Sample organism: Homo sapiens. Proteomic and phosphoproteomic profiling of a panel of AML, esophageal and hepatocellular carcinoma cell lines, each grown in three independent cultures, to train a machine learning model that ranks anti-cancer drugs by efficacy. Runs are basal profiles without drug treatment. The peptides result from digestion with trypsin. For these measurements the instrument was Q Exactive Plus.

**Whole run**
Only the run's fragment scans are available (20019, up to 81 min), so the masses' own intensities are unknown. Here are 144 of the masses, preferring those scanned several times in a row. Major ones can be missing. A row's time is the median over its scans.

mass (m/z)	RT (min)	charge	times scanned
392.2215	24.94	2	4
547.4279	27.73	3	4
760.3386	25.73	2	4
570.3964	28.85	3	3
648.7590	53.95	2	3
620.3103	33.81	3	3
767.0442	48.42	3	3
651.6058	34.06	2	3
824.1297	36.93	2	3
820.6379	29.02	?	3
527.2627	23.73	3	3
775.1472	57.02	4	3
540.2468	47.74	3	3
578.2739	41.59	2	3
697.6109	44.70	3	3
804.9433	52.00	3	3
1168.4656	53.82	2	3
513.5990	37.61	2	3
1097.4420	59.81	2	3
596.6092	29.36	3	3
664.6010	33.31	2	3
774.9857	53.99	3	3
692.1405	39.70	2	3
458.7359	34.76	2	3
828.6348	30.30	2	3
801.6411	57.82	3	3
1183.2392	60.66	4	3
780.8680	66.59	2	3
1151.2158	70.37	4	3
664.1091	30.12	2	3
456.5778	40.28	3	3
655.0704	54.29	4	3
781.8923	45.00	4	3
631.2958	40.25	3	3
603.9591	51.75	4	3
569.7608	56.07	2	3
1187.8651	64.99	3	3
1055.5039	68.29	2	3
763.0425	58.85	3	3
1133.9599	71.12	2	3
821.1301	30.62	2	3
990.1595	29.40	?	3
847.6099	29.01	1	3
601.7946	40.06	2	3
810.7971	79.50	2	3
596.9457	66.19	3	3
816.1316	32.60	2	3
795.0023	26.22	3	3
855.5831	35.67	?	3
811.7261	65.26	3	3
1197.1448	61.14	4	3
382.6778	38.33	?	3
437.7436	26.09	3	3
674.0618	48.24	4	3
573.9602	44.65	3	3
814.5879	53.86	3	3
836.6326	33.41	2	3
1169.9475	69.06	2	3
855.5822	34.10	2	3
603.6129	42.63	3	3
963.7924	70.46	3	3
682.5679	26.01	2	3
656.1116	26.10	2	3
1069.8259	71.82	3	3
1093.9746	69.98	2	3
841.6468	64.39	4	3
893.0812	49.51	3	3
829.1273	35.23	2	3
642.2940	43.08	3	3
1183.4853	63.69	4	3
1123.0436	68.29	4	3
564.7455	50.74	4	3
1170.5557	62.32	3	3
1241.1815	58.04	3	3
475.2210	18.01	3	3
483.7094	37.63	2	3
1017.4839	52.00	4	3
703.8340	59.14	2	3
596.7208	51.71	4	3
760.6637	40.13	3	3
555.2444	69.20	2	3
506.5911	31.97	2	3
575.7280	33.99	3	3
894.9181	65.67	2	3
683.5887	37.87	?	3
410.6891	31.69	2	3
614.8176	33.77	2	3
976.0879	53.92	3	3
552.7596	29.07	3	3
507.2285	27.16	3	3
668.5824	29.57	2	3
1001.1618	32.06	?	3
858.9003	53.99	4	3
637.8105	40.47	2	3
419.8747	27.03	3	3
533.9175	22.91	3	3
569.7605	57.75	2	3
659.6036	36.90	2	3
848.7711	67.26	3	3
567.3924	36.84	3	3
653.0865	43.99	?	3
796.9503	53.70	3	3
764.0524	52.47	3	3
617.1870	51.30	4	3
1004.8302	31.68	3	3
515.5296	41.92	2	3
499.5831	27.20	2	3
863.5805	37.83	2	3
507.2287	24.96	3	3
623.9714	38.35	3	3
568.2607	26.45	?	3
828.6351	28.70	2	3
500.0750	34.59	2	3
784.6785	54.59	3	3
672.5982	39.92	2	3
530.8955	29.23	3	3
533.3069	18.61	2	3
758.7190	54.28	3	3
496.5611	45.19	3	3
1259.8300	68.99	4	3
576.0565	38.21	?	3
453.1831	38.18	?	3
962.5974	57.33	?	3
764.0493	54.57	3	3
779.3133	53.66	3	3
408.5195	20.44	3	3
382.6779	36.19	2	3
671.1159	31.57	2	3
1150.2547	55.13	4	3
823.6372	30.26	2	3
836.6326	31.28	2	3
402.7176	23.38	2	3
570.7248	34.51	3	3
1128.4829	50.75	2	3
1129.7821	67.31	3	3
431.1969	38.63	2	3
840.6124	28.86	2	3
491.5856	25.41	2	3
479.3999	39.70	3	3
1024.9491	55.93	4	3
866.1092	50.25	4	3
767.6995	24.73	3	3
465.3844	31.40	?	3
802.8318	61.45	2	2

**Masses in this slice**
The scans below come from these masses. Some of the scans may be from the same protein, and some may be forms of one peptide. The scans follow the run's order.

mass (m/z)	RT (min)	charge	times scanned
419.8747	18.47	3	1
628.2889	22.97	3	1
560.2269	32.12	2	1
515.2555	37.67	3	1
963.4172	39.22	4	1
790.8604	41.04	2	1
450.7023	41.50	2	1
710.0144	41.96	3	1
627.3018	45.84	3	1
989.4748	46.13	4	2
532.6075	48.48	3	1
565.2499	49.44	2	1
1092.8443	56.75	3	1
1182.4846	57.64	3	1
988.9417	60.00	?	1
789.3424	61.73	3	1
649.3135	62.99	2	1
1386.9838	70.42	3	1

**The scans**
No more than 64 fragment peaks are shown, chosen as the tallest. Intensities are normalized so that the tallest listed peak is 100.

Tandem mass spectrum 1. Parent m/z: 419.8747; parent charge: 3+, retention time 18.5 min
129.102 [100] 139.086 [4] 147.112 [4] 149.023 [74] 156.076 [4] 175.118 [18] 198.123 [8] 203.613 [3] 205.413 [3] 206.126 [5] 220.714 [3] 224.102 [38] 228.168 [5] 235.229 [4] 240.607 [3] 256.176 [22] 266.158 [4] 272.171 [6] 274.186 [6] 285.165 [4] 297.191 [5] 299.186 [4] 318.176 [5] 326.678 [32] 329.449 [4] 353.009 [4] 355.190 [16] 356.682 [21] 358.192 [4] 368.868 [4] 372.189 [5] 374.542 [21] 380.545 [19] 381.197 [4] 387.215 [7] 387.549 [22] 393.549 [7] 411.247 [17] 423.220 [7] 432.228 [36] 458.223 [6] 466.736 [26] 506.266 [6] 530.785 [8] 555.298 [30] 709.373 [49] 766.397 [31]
Proposed peptide: VKS(+79.97)PGGPGSHVR 0.99
Fragment matches: 175.118 = y_1 | 206.126 = y_3^2+ | 228.168 = b_2 | 256.176 = y_2-H2O | 274.186 = y_2 | 297.191 = b_3-H3PO4 | 326.678 = y_6^2+ | 355.190 = y_7^2+ | 387.215 = precursor-H3PO4^3+ | 411.247 = y_3 | 423.220 = y_9-H2O^2+ | 432.228 = y_9^2+ | 466.736 = y_10-H3PO4^2+ | 530.785 = y_11-H3PO4^2+ | 555.298 = y_5 | 709.373 = y_7 | 766.397 = y_8

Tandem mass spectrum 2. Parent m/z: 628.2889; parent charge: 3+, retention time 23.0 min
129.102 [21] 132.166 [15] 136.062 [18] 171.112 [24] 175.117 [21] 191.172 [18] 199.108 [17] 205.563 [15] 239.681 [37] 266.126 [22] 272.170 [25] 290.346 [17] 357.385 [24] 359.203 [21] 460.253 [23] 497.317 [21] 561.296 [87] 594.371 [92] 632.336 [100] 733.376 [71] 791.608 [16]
Proposed peptide: TPASKS(+79.97)PSEGQTATTSPR 0.55; TPASKSPS(+79.97)EGQTATTSPR 0.20; TPAS(+79.97)KSPSEGQTATTSPR 0.10; T(+79.97)PASKSPSEGQTATTSPR 0.05
Fragment matches (first sequence): 171.112 = a_2 | 175.117 = y_1 | 199.108 = b_2 | 272.170 = y_2 | 359.203 = y_3 | 460.253 = y_4 | 561.296 = y_5 | 632.336 = y_6 | 733.376 = y_7

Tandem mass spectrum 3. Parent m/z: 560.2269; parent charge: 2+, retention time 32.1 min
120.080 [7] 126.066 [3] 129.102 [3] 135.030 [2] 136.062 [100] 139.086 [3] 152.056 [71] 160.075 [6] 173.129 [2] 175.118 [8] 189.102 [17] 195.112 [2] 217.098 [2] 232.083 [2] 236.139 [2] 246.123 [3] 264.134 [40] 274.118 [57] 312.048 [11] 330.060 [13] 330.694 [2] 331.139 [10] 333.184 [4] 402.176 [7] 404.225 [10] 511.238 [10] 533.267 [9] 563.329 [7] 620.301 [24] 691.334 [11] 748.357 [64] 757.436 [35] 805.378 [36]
Proposed peptide: S(+79.97)FGGASEASAR 0.99
Fragment matches: 120.080 = imm. F | 175.118 = y_1 | 217.098 = b_2-H3PO4 | 274.118 = b_3-H3PO4 | 331.139 = b_4-H3PO4 | 333.184 = y_3 | 402.176 = b_5-H3PO4 | 404.225 = y_4 | 511.238 = precursor-H3PO4^2+ | 533.267 = y_5 | 620.301 = y_6 | 691.334 = y_7 | 748.357 = y_8 | 805.378 = y_9

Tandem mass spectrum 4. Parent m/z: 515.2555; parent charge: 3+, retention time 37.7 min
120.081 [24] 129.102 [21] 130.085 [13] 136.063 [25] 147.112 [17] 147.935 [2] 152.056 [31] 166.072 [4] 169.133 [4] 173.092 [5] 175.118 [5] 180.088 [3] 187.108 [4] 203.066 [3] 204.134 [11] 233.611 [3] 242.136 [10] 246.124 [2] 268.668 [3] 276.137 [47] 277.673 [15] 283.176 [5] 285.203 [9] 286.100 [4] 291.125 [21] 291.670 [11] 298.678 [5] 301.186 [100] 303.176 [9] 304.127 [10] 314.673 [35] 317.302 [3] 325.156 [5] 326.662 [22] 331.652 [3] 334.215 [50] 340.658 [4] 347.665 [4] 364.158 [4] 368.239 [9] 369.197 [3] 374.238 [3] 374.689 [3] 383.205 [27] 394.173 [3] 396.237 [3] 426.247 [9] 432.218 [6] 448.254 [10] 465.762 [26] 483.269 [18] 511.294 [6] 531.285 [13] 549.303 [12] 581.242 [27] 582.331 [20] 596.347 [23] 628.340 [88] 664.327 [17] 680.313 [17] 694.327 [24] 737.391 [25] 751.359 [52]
Proposed peptide: RKT(+79.97)DVISDTFPGK 0.99
Fragment matches: 120.081 = imm. F | 129.102 = y_1-H2O | 130.085 = y_1-NH3 | 147.112 = y_1 | 187.108 = y_2-NH3 | 203.066 = internal-SD | 204.134 = y_2 | 233.611 = b_3^2+ | 242.136 = b_4-H3PO4^2+ | 283.176 = y_3-H2O | 285.203 = b_2 | 291.125 = b_4^2+ | 291.670 = b_5-H3PO4^2+ | 301.186 = y_3 | 331.652 = b_5-H2O^2+ | 340.658 = b_5^2+ | 368.239 = b_3-H3PO4 | 448.254 = y_4 | 483.269 = b_4-H3PO4 | 549.303 = y_5 | 581.242 = b_4 | 582.331 = b_5-H3PO4 | 664.327 = y_6 | 680.313 = b_5 | 694.327 = y_12^2+ | 751.359 = y_7

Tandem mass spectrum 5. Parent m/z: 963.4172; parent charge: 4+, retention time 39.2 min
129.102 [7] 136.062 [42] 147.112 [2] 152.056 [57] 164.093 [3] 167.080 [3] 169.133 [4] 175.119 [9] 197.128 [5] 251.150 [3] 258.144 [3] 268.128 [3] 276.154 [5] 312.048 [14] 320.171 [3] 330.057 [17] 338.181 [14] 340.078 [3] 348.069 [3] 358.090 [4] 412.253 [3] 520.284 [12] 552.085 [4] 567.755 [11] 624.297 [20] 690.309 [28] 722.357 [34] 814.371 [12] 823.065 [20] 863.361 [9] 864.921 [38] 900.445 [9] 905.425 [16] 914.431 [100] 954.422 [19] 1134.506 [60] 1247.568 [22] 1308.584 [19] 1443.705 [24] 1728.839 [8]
Proposed peptide: KTS(+79.97)IKSHMSGS(+79.97)PGPGGS(+79.97)NTAPSTPVIGGSDKPGMEEK 0.10; KTS(+79.97)IKSHMS(+79.97)GS(+79.97)PGPGGSNTAPSTPVIGGSDKPGMEEK 0.10; KTS(+79.97)IKS(+79.97)HMSGS(+79.97)PGPGGSNTAPSTPVIGGSDKPGMEEK 0.10; KT(+79.97)SIKSHMSGS(+79.97)PGPGGS(+79.97)NTAPSTPVIGGSDKPGMEEK 0.05
Fragment matches (first sequence): 129.102 = y_1-H2O | 147.112 = y_1 | 258.144 = y_2-H2O | 276.154 = y_2 | 412.253 = b_4-H3PO4 | 567.755 = y_11^2+ | 624.297 = y_12^2+ | 690.309 = y_6 | 722.357 = y_14^2+ | 864.921 = y_17^2+ | 900.445 = y_18^2+ | 1134.506 = y_11 | 1308.584 = y_27-H3PO4^2+ | 1443.705 = y_14 | 1728.839 = y_17

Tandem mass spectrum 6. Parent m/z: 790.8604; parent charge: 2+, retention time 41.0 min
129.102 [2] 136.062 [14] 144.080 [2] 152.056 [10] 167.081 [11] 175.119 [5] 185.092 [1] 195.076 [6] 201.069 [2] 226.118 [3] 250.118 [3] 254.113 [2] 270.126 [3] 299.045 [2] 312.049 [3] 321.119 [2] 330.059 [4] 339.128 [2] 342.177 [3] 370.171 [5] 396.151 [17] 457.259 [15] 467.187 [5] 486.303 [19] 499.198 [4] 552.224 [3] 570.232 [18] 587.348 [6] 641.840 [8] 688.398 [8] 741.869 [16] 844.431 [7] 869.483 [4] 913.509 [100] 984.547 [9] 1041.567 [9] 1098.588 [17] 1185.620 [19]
Proposed peptide: MS(+79.97)PSGGAPQTTPTLR 0.99
Fragment matches: 167.081 = internal-PS-H2O | 175.119 = y_1 | 185.092 = internal-PS | 201.069 = b_2-H3PO4 | 226.118 = internal-PQ | 299.045 = b_2 | 370.171 = internal-PSGGA | 457.259 = y_8^2+ | 486.303 = y_4 | 499.198 = b_6-H3PO4 | 570.232 = b_7-H3PO4 | 587.348 = y_5 | 641.840 = y_13^2+ | 688.398 = y_6 | 741.869 = precursor-H3PO4^2+ | 913.509 = y_8 | 984.547 = y_9 | 1041.567 = y_10 | 1098.588 = y_11 | 1185.620 = y_12

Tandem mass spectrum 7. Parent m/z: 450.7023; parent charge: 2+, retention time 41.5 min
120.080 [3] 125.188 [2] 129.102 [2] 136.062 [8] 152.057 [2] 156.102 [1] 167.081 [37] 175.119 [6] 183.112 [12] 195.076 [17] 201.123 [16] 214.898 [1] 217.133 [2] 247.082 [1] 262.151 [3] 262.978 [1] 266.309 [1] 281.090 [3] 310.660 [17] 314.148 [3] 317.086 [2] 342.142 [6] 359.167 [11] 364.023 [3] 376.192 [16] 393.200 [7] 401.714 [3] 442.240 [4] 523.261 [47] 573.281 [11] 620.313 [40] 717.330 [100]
Proposed peptide: LS(+79.97)PFNSR 0.99
Fragment matches: 120.080 = imm. F | 175.119 = y_1 | 183.112 = b_2-H3PO4 | 262.151 = y_2 | 281.090 = b_2 | 310.660 = y_5^2+ | 359.167 = y_3-NH3 | 376.192 = y_3 | 401.714 = precursor-H3PO4^2+ | 523.261 = y_4 | 620.313 = y_5

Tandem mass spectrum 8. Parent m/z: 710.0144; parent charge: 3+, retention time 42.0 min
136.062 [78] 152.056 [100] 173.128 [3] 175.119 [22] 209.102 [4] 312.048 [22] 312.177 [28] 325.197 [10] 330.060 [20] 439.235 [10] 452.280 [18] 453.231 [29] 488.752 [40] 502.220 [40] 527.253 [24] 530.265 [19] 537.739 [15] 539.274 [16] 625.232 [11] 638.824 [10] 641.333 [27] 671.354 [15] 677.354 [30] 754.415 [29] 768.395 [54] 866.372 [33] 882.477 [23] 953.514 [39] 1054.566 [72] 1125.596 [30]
Proposed peptide: RVS(+79.97)SDLQHATAQLSLEHR 0.70; RVSS(+79.97)DLQHATAQLSLEHR 0.30
Fragment matches (first sequence): 175.119 = y_1 | 209.102 = internal-HA | 312.177 = y_2 | 325.197 = b_3-H3PO4 | 453.231 = b_8-H3PO4^2+ | 488.752 = b_9-H3PO4^2+ | 502.220 = b_8^2+ | 527.253 = b_5-H3PO4 | 537.739 = b_9^2+ | 539.274 = b_10-H3PO4^2+ | 625.232 = b_5 | 638.824 = b_12-H3PO4^2+ | 641.333 = y_5 | 677.354 = precursor-H3PO4^3+ | 754.415 = y_6 | 768.395 = b_7-H3PO4 | 866.372 = b_7 | 882.477 = y_7 | 953.514 = y_8 | 1054.566 = y_9 | 1125.596 = y_10

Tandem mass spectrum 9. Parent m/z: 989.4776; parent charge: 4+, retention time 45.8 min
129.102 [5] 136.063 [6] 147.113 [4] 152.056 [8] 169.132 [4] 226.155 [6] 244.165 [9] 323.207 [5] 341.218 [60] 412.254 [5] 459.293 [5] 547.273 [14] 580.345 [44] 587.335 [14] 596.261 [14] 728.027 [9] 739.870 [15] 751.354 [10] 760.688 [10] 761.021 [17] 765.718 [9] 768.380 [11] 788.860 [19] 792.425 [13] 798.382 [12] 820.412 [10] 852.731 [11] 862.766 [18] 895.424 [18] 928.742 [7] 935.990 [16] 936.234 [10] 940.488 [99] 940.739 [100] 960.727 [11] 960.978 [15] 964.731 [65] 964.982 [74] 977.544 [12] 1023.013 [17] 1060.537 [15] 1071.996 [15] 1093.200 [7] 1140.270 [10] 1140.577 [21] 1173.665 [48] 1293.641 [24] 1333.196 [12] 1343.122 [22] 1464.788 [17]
Proposed peptide: LS(+79.97)RGS(+79.97)IDREDGSLQGPIGNQHIYQPVGKPDPAAPPK 0.75; LS(+79.97)RGSIDREDGS(+79.97)LQGPIGNQHIYQPVGKPDPAAPPK 0.05; LSRGS(+79.97)IDREDGS(+79.97)LQGPIGNQHIYQPVGKPDPAAPPK 0.05
Fragment matches (first sequence): 129.102 = y_1-H2O | 147.113 = y_1 | 226.155 = y_2-H2O | 244.165 = y_2 | 323.207 = y_3-H2O | 341.218 = y_3 | 412.254 = y_4 | 580.345 = y_6 | 587.335 = y_12^2+ | 596.261 = b_10-H3PO4^2+ | 788.860 = b_14-H3PO4^2+ | 792.425 = y_8 | 964.982 = precursor-H3PO4^4+ | 977.544 = y_10 | 1071.996 = b_20-H3PO4^2+ | 1173.665 = y_12 | 1464.788 = y_14

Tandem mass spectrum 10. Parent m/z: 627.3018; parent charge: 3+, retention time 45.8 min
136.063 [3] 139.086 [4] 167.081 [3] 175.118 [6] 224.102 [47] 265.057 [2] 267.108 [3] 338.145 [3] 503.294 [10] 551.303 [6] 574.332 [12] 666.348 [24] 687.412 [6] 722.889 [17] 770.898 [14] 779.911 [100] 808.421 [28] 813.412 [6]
Proposed peptide: S(+79.97)PGNLTEREELAGSLAR 0.99
Fragment matches: 167.081 = b_2-H3PO4 | 175.118 = y_1 | 224.102 = b_3-H3PO4 | 265.057 = b_2 | 338.145 = b_4-H3PO4 | 503.294 = y_5 | 551.303 = y_10^2+ | 574.332 = y_6 | 666.348 = y_12^2+ | 687.412 = y_7 | 722.889 = y_13^2+ | 770.898 = y_14-H2O^2+ | 779.911 = y_14^2+ | 808.421 = y_15^2+

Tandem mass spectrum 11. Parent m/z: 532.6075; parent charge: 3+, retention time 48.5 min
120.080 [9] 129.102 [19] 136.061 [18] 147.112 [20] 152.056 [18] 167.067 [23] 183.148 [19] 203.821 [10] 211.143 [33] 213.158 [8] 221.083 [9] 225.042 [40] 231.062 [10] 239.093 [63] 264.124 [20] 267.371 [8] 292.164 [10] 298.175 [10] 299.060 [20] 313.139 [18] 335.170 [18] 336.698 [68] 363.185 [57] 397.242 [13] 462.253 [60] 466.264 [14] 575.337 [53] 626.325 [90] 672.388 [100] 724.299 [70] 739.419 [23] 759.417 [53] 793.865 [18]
Proposed peptide: KYS(+79.97)PPAISPLVSEK 0.99
Fragment matches: 129.102 = y_1-H2O | 147.112 = y_1 | 183.148 = internal-PL-CO | 211.143 = internal-PL | 213.158 = internal-LV | 292.164 = b_2 | 298.175 = internal-ISP | 336.698 = y_6^2+ | 363.185 = y_3 | 397.242 = internal-SPLV | 462.253 = y_4 | 466.264 = internal-PPAIS | 575.337 = y_5 | 626.325 = b_6-H3PO4 | 672.388 = y_6 | 724.299 = b_6 | 759.417 = y_7

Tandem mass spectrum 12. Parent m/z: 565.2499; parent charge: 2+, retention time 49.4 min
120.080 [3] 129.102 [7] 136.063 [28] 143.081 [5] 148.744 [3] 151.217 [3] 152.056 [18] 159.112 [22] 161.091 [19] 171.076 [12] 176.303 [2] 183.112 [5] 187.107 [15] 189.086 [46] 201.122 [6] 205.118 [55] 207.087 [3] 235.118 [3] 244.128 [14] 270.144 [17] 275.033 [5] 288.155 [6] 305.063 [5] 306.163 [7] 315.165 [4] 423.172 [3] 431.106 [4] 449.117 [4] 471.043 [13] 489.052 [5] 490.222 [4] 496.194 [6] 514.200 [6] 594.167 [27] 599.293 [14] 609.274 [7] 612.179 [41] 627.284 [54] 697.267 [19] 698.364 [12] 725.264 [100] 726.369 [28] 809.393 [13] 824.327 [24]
Proposed peptide: HS(+79.97)GSYLVTSV 0.99
Fragment matches: 161.091 = internal-TS-CO | 171.076 = internal-TS-H2O | 183.112 = internal-VT-H2O | 187.107 = y_2-H2O | 189.086 = internal-TS | 201.122 = internal-VT | 205.118 = y_2 | 207.087 = b_2-H3PO4 | 288.155 = y_3-H2O | 305.063 = b_2 | 306.163 = y_3 | 431.106 = b_4-H2O | 449.117 = b_4 | 514.200 = b_5-H3PO4 | 594.167 = b_5-H2O | 612.179 = b_5 | 627.284 = b_6-H3PO4 | 697.267 = a_6 | 725.264 = b_6 | 824.327 = b_7

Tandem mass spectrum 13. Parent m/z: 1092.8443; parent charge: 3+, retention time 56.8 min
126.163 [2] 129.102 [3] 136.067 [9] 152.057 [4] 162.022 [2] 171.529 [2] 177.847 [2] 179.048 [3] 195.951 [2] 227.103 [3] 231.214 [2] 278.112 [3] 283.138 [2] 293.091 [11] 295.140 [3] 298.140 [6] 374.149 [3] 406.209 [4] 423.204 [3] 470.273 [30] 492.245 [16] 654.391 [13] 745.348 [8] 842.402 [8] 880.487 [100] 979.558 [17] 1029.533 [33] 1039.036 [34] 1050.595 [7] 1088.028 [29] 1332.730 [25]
Proposed peptide: NC(+57.02)VGSSLPEASPPAPEPSS(+79.97)PNAAVPEAIPTPR 0.75; NC(+57.02)VGSSLPEASPPAPEPS(+79.97)SPNAAVPEAIPTPR 0.15
Fragment matches (first sequence): 227.103 = internal-PE | 283.138 = internal-PNA | 298.140 = internal-PEA | 374.149 = b_3 | 470.273 = y_4 | 492.245 = internal-PPAPE | 654.391 = y_6 | 842.402 = y_16^2+ | 880.487 = y_8 | 979.558 = y_9 | 1039.036 = y_21-H3PO4^2+ | 1050.595 = y_10 | 1088.028 = y_21^2+ | 1332.730 = y_13

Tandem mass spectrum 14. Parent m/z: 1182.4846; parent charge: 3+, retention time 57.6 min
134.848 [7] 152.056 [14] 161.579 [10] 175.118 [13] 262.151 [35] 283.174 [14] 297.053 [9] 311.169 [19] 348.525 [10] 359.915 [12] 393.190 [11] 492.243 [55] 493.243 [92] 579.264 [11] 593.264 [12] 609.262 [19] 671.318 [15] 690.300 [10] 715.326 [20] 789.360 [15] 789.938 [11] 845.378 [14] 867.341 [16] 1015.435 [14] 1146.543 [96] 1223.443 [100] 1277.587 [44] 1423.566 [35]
Proposed peptide: HLAGYESSSTLMTSELESTSLGDS(+79.97)DEEDTMSR 0.90
Fragment matches: 175.118 = y_1 | 262.151 = y_2 | 393.190 = y_3 | 609.262 = y_5 | 671.318 = b_6 | 845.378 = b_8 | 867.341 = y_7 | 1015.435 = b_10-H2O | 1146.543 = b_11 | 1223.443 = y_11-H3PO4 | 1277.587 = b_12 | 1423.566 = y_13-H3PO4

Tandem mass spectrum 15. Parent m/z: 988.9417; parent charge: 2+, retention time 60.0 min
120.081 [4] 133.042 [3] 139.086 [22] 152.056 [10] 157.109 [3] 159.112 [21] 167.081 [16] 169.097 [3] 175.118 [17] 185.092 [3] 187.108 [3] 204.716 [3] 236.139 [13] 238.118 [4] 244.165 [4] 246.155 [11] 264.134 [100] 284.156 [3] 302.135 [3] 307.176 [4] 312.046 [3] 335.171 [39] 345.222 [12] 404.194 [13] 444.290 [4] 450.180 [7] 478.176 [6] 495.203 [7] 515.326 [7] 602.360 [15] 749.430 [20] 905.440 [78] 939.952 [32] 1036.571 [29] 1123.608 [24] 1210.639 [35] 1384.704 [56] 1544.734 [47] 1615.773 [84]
Proposed peptide: S(+79.97)PPAC(+57.02)SSSSSSLFSAVVAR 0.99
Fragment matches: 120.081 = imm. F | 133.042 = imm. C(cam) | 157.109 = y_1-H2O | 167.081 = b_2-H3PO4 | 169.097 = internal-PA | 175.118 = y_1 | 246.155 = y_2 | 264.134 = b_3-H3PO4 | 335.171 = b_4-H3PO4 | 345.222 = y_3 | 444.290 = y_4 | 495.203 = b_5-H3PO4 | 515.326 = y_5 | 602.360 = y_6 | 749.430 = y_7 | 905.440 = y_18^2+ | 939.952 = precursor-H3PO4^2+ | 1036.571 = y_10 | 1123.608 = y_11 | 1210.639 = y_12 | 1384.704 = y_14 | 1544.734 = y_15 | 1615.773 = y_16

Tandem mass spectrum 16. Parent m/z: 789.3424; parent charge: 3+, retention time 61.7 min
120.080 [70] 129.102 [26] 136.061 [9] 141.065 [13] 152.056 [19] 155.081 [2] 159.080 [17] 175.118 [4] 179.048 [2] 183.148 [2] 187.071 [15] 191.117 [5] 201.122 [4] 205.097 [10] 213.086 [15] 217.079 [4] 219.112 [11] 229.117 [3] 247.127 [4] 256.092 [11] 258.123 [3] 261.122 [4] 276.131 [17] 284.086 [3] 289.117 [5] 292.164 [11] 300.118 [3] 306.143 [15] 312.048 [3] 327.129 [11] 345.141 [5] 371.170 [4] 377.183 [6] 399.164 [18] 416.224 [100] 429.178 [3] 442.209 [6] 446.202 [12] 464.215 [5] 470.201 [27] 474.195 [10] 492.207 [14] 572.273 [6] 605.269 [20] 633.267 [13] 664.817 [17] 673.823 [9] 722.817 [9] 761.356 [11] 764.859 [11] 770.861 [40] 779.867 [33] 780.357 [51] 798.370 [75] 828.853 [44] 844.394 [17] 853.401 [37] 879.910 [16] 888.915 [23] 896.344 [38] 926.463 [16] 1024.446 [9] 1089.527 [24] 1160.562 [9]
Proposed peptide: ADTGFAFPDWAYKPESS(+79.97)PGSR 0.80; ADTGFAFPDWAYKPES(+79.97)SPGSR 0.20
Fragment matches (first sequence): 120.080 = imm. F | 155.081 = internal-PG | 175.118 = y_1 | 187.071 = b_2 | 191.117 = internal-FA-CO | 205.097 = internal-GF | 213.086 = internal-PD | 217.079 = internal-DT | 219.112 = internal-FA | 258.123 = internal-WA | 276.131 = internal-GFA | 292.164 = internal-YK | 306.143 = internal-TGF | 327.129 = b_4-H2O | 345.141 = b_4 | 377.183 = internal-TGFA | 399.164 = internal-PDW | 416.224 = y_4 | 464.215 = a_5 | 470.201 = internal-PDWA | 474.195 = b_5-H2O | 492.207 = b_5 | 572.273 = y_6-H3PO4 | 633.267 = internal-PDWAY | 673.823 = y_12-H3PO4^2+ | 722.817 = y_12^2+ | 761.356 = internal-PDWAYK | 779.867 = y_14-H3PO4^2+ | 798.370 = y_8-H3PO4 | 828.853 = y_14^2+ | 853.401 = y_15-H3PO4^2+ | 888.915 = y_16-H3PO4^2+ | 896.344 = y_8 | 926.463 = y_9-H3PO4 | 1024.446 = y_9 | 1089.527 = y_10-H3PO4 | 1160.562 = y_11-H3PO4

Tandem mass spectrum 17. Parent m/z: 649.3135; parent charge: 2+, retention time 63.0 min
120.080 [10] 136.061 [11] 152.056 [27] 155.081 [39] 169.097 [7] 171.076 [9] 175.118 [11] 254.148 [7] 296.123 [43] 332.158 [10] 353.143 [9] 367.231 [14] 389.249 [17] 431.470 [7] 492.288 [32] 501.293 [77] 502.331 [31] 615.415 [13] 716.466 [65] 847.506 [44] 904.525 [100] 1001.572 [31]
Proposed peptide: S(+79.97)EPGMTLLTIR 0.99
Fragment matches: 155.081 = internal-PG | 175.118 = y_1 | 296.123 = b_3-H3PO4 | 353.143 = b_4-H3PO4 | 389.249 = y_3 | 492.288 = y_9-H2O^2+ | 501.293 = y_9^2+ | 502.331 = y_4 | 615.415 = y_5 | 716.466 = y_6 | 847.506 = y_7 | 904.525 = y_8 | 1001.572 = y_9

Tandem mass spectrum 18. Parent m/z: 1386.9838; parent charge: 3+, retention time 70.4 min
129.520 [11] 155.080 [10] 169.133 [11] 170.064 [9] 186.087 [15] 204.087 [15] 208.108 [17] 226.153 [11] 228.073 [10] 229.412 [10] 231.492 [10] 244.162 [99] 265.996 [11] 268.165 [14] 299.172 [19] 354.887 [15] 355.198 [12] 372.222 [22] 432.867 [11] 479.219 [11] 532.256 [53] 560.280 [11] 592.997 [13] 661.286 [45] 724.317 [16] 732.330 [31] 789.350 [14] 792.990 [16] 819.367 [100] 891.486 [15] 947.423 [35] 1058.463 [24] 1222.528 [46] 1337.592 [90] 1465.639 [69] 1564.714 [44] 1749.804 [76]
Proposed peptide: GPLPSPTAGLEESSGQGPSS(+79.97)PVALLGQVQDFQQSAEC(+57.02)QPK 0.50; GPLPSPTAGLEESSGQGPS(+79.97)SPVALLGQVQDFQQSAEC(+57.02)QPK 0.15; GPLPSPTAGLEES(+79.97)SGQGPSSPVALLGQVQDFQQSAEC(+57.02)QPK 0.10; GPLPSPTAGLEESS(+79.97)GQGPSSPVALLGQVQDFQQSAEC(+57.02)QPK 0.10
Fragment matches (first sequence): 155.080 = b_2 | 186.087 = internal-GQ | 226.153 = y_2-H2O | 244.162 = y_2 | 268.165 = b_3 | 299.172 = internal-LGQ | 355.198 = y_3-NH3 | 372.222 = y_3 | 532.256 = y_4 | 661.286 = y_5 | 724.317 = y_12-H2O^2+ | 732.330 = y_6 | 819.367 = y_7 | 891.486 = b_10 | 947.423 = y_8 | 1058.463 = y_9-NH3 | 1222.528 = y_10 | 1337.592 = y_11 | 1465.639 = y_12 | 1564.714 = y_13 | 1749.804 = b_19

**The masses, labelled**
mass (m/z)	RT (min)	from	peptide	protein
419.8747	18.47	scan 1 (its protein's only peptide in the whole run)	VKS(+79.97)PGGPGSHVR	TRIM3 (rests on one peptide)
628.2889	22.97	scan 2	TPASKS(+79.97)PSEGQTATTSPR (site uncertain)	APC
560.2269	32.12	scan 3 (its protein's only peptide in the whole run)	S(+79.97)FGGASEASAR	TRAPPC12 (rests on one peptide)
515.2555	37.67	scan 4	RKT(+79.97)DVISDTFPGK	KIAA1671
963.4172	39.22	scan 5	KTS(+79.97)IKSHMSGS(+79.97)PGPGGS(+79.97)NTAPSTPVIGGSDKPGMEEK (only a guess)	ESYT2, if the peptide is right
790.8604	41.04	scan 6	MS(+79.97)PSGGAPQTTPTLR	KIAA1671
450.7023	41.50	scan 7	LS(+79.97)PFNSR	PLEKHG3
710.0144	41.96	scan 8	RVS(+79.97)SDLQHATAQLSLEHR (site uncertain)	ERF
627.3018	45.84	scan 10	S(+79.97)PGNLTEREELAGSLAR	SHARPIN
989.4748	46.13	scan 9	LS(+79.97)RGS(+79.97)IDREDGSLQGPIGNQHIYQPVGKPDPAAPPK (site uncertain)	PTK2
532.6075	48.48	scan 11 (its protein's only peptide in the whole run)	KYS(+79.97)PPAISPLVSEK	USP10 (rests on one peptide)
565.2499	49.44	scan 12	HS(+79.97)GSYLVTSV	APC
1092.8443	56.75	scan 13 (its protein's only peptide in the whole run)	NC(+57.02)VGSSLPEASPPAPEPSS(+79.97)PNAAVPEAIPTPR (site uncertain)	SCAND1 (rests on one peptide)
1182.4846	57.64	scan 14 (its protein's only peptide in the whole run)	HLAGYESSSTLMTSELESTSLGDS(+79.97)DEEDTMSR	DVL2 (rests on one peptide)
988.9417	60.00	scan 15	S(+79.97)PPAC(+57.02)SSSSSSLFSAVVAR	ERF
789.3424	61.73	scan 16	ADTGFAFPDWAYKPESS(+79.97)PGSR (site uncertain)	ERF
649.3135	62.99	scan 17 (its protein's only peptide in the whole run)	S(+79.97)EPGMTLLTIR	AIDA (rests on one peptide)
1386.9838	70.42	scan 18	GPLPSPTAGLEESSGQGPSS(+79.97)PVALLGQVQDFQQSAEC(+57.02)QPK (site uncertain)	PLEKHG3

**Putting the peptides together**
- Scans 2 and 12: 2 peptides of Adenomatous polyposis coli protein (APC, P25054). These scans cover residues 2255-2272 and 2834-2843 of its 2843 residues.
- Scans 4 and 6: 2 peptides of Uncharacterized protein KIAA1671 (KIAA1671, Q9BY89). These scans cover residues 1153-1167 and 1177-1189 of its 1806 residues.
- Scans 7 and 18: 2 peptides of Pleckstrin homology domain-containing family G member 3 (PLEKHG3, A1L390). These scans cover residues 75-81 and 1150-1189 of its 1219 residues.
- Scans 8, 15 and 16: 3 peptides of ETS domain-containing transcription factor ERF (ERF, P50548). These scans cover residues 5-25, 161-179 and 529-546 of its 548 residues.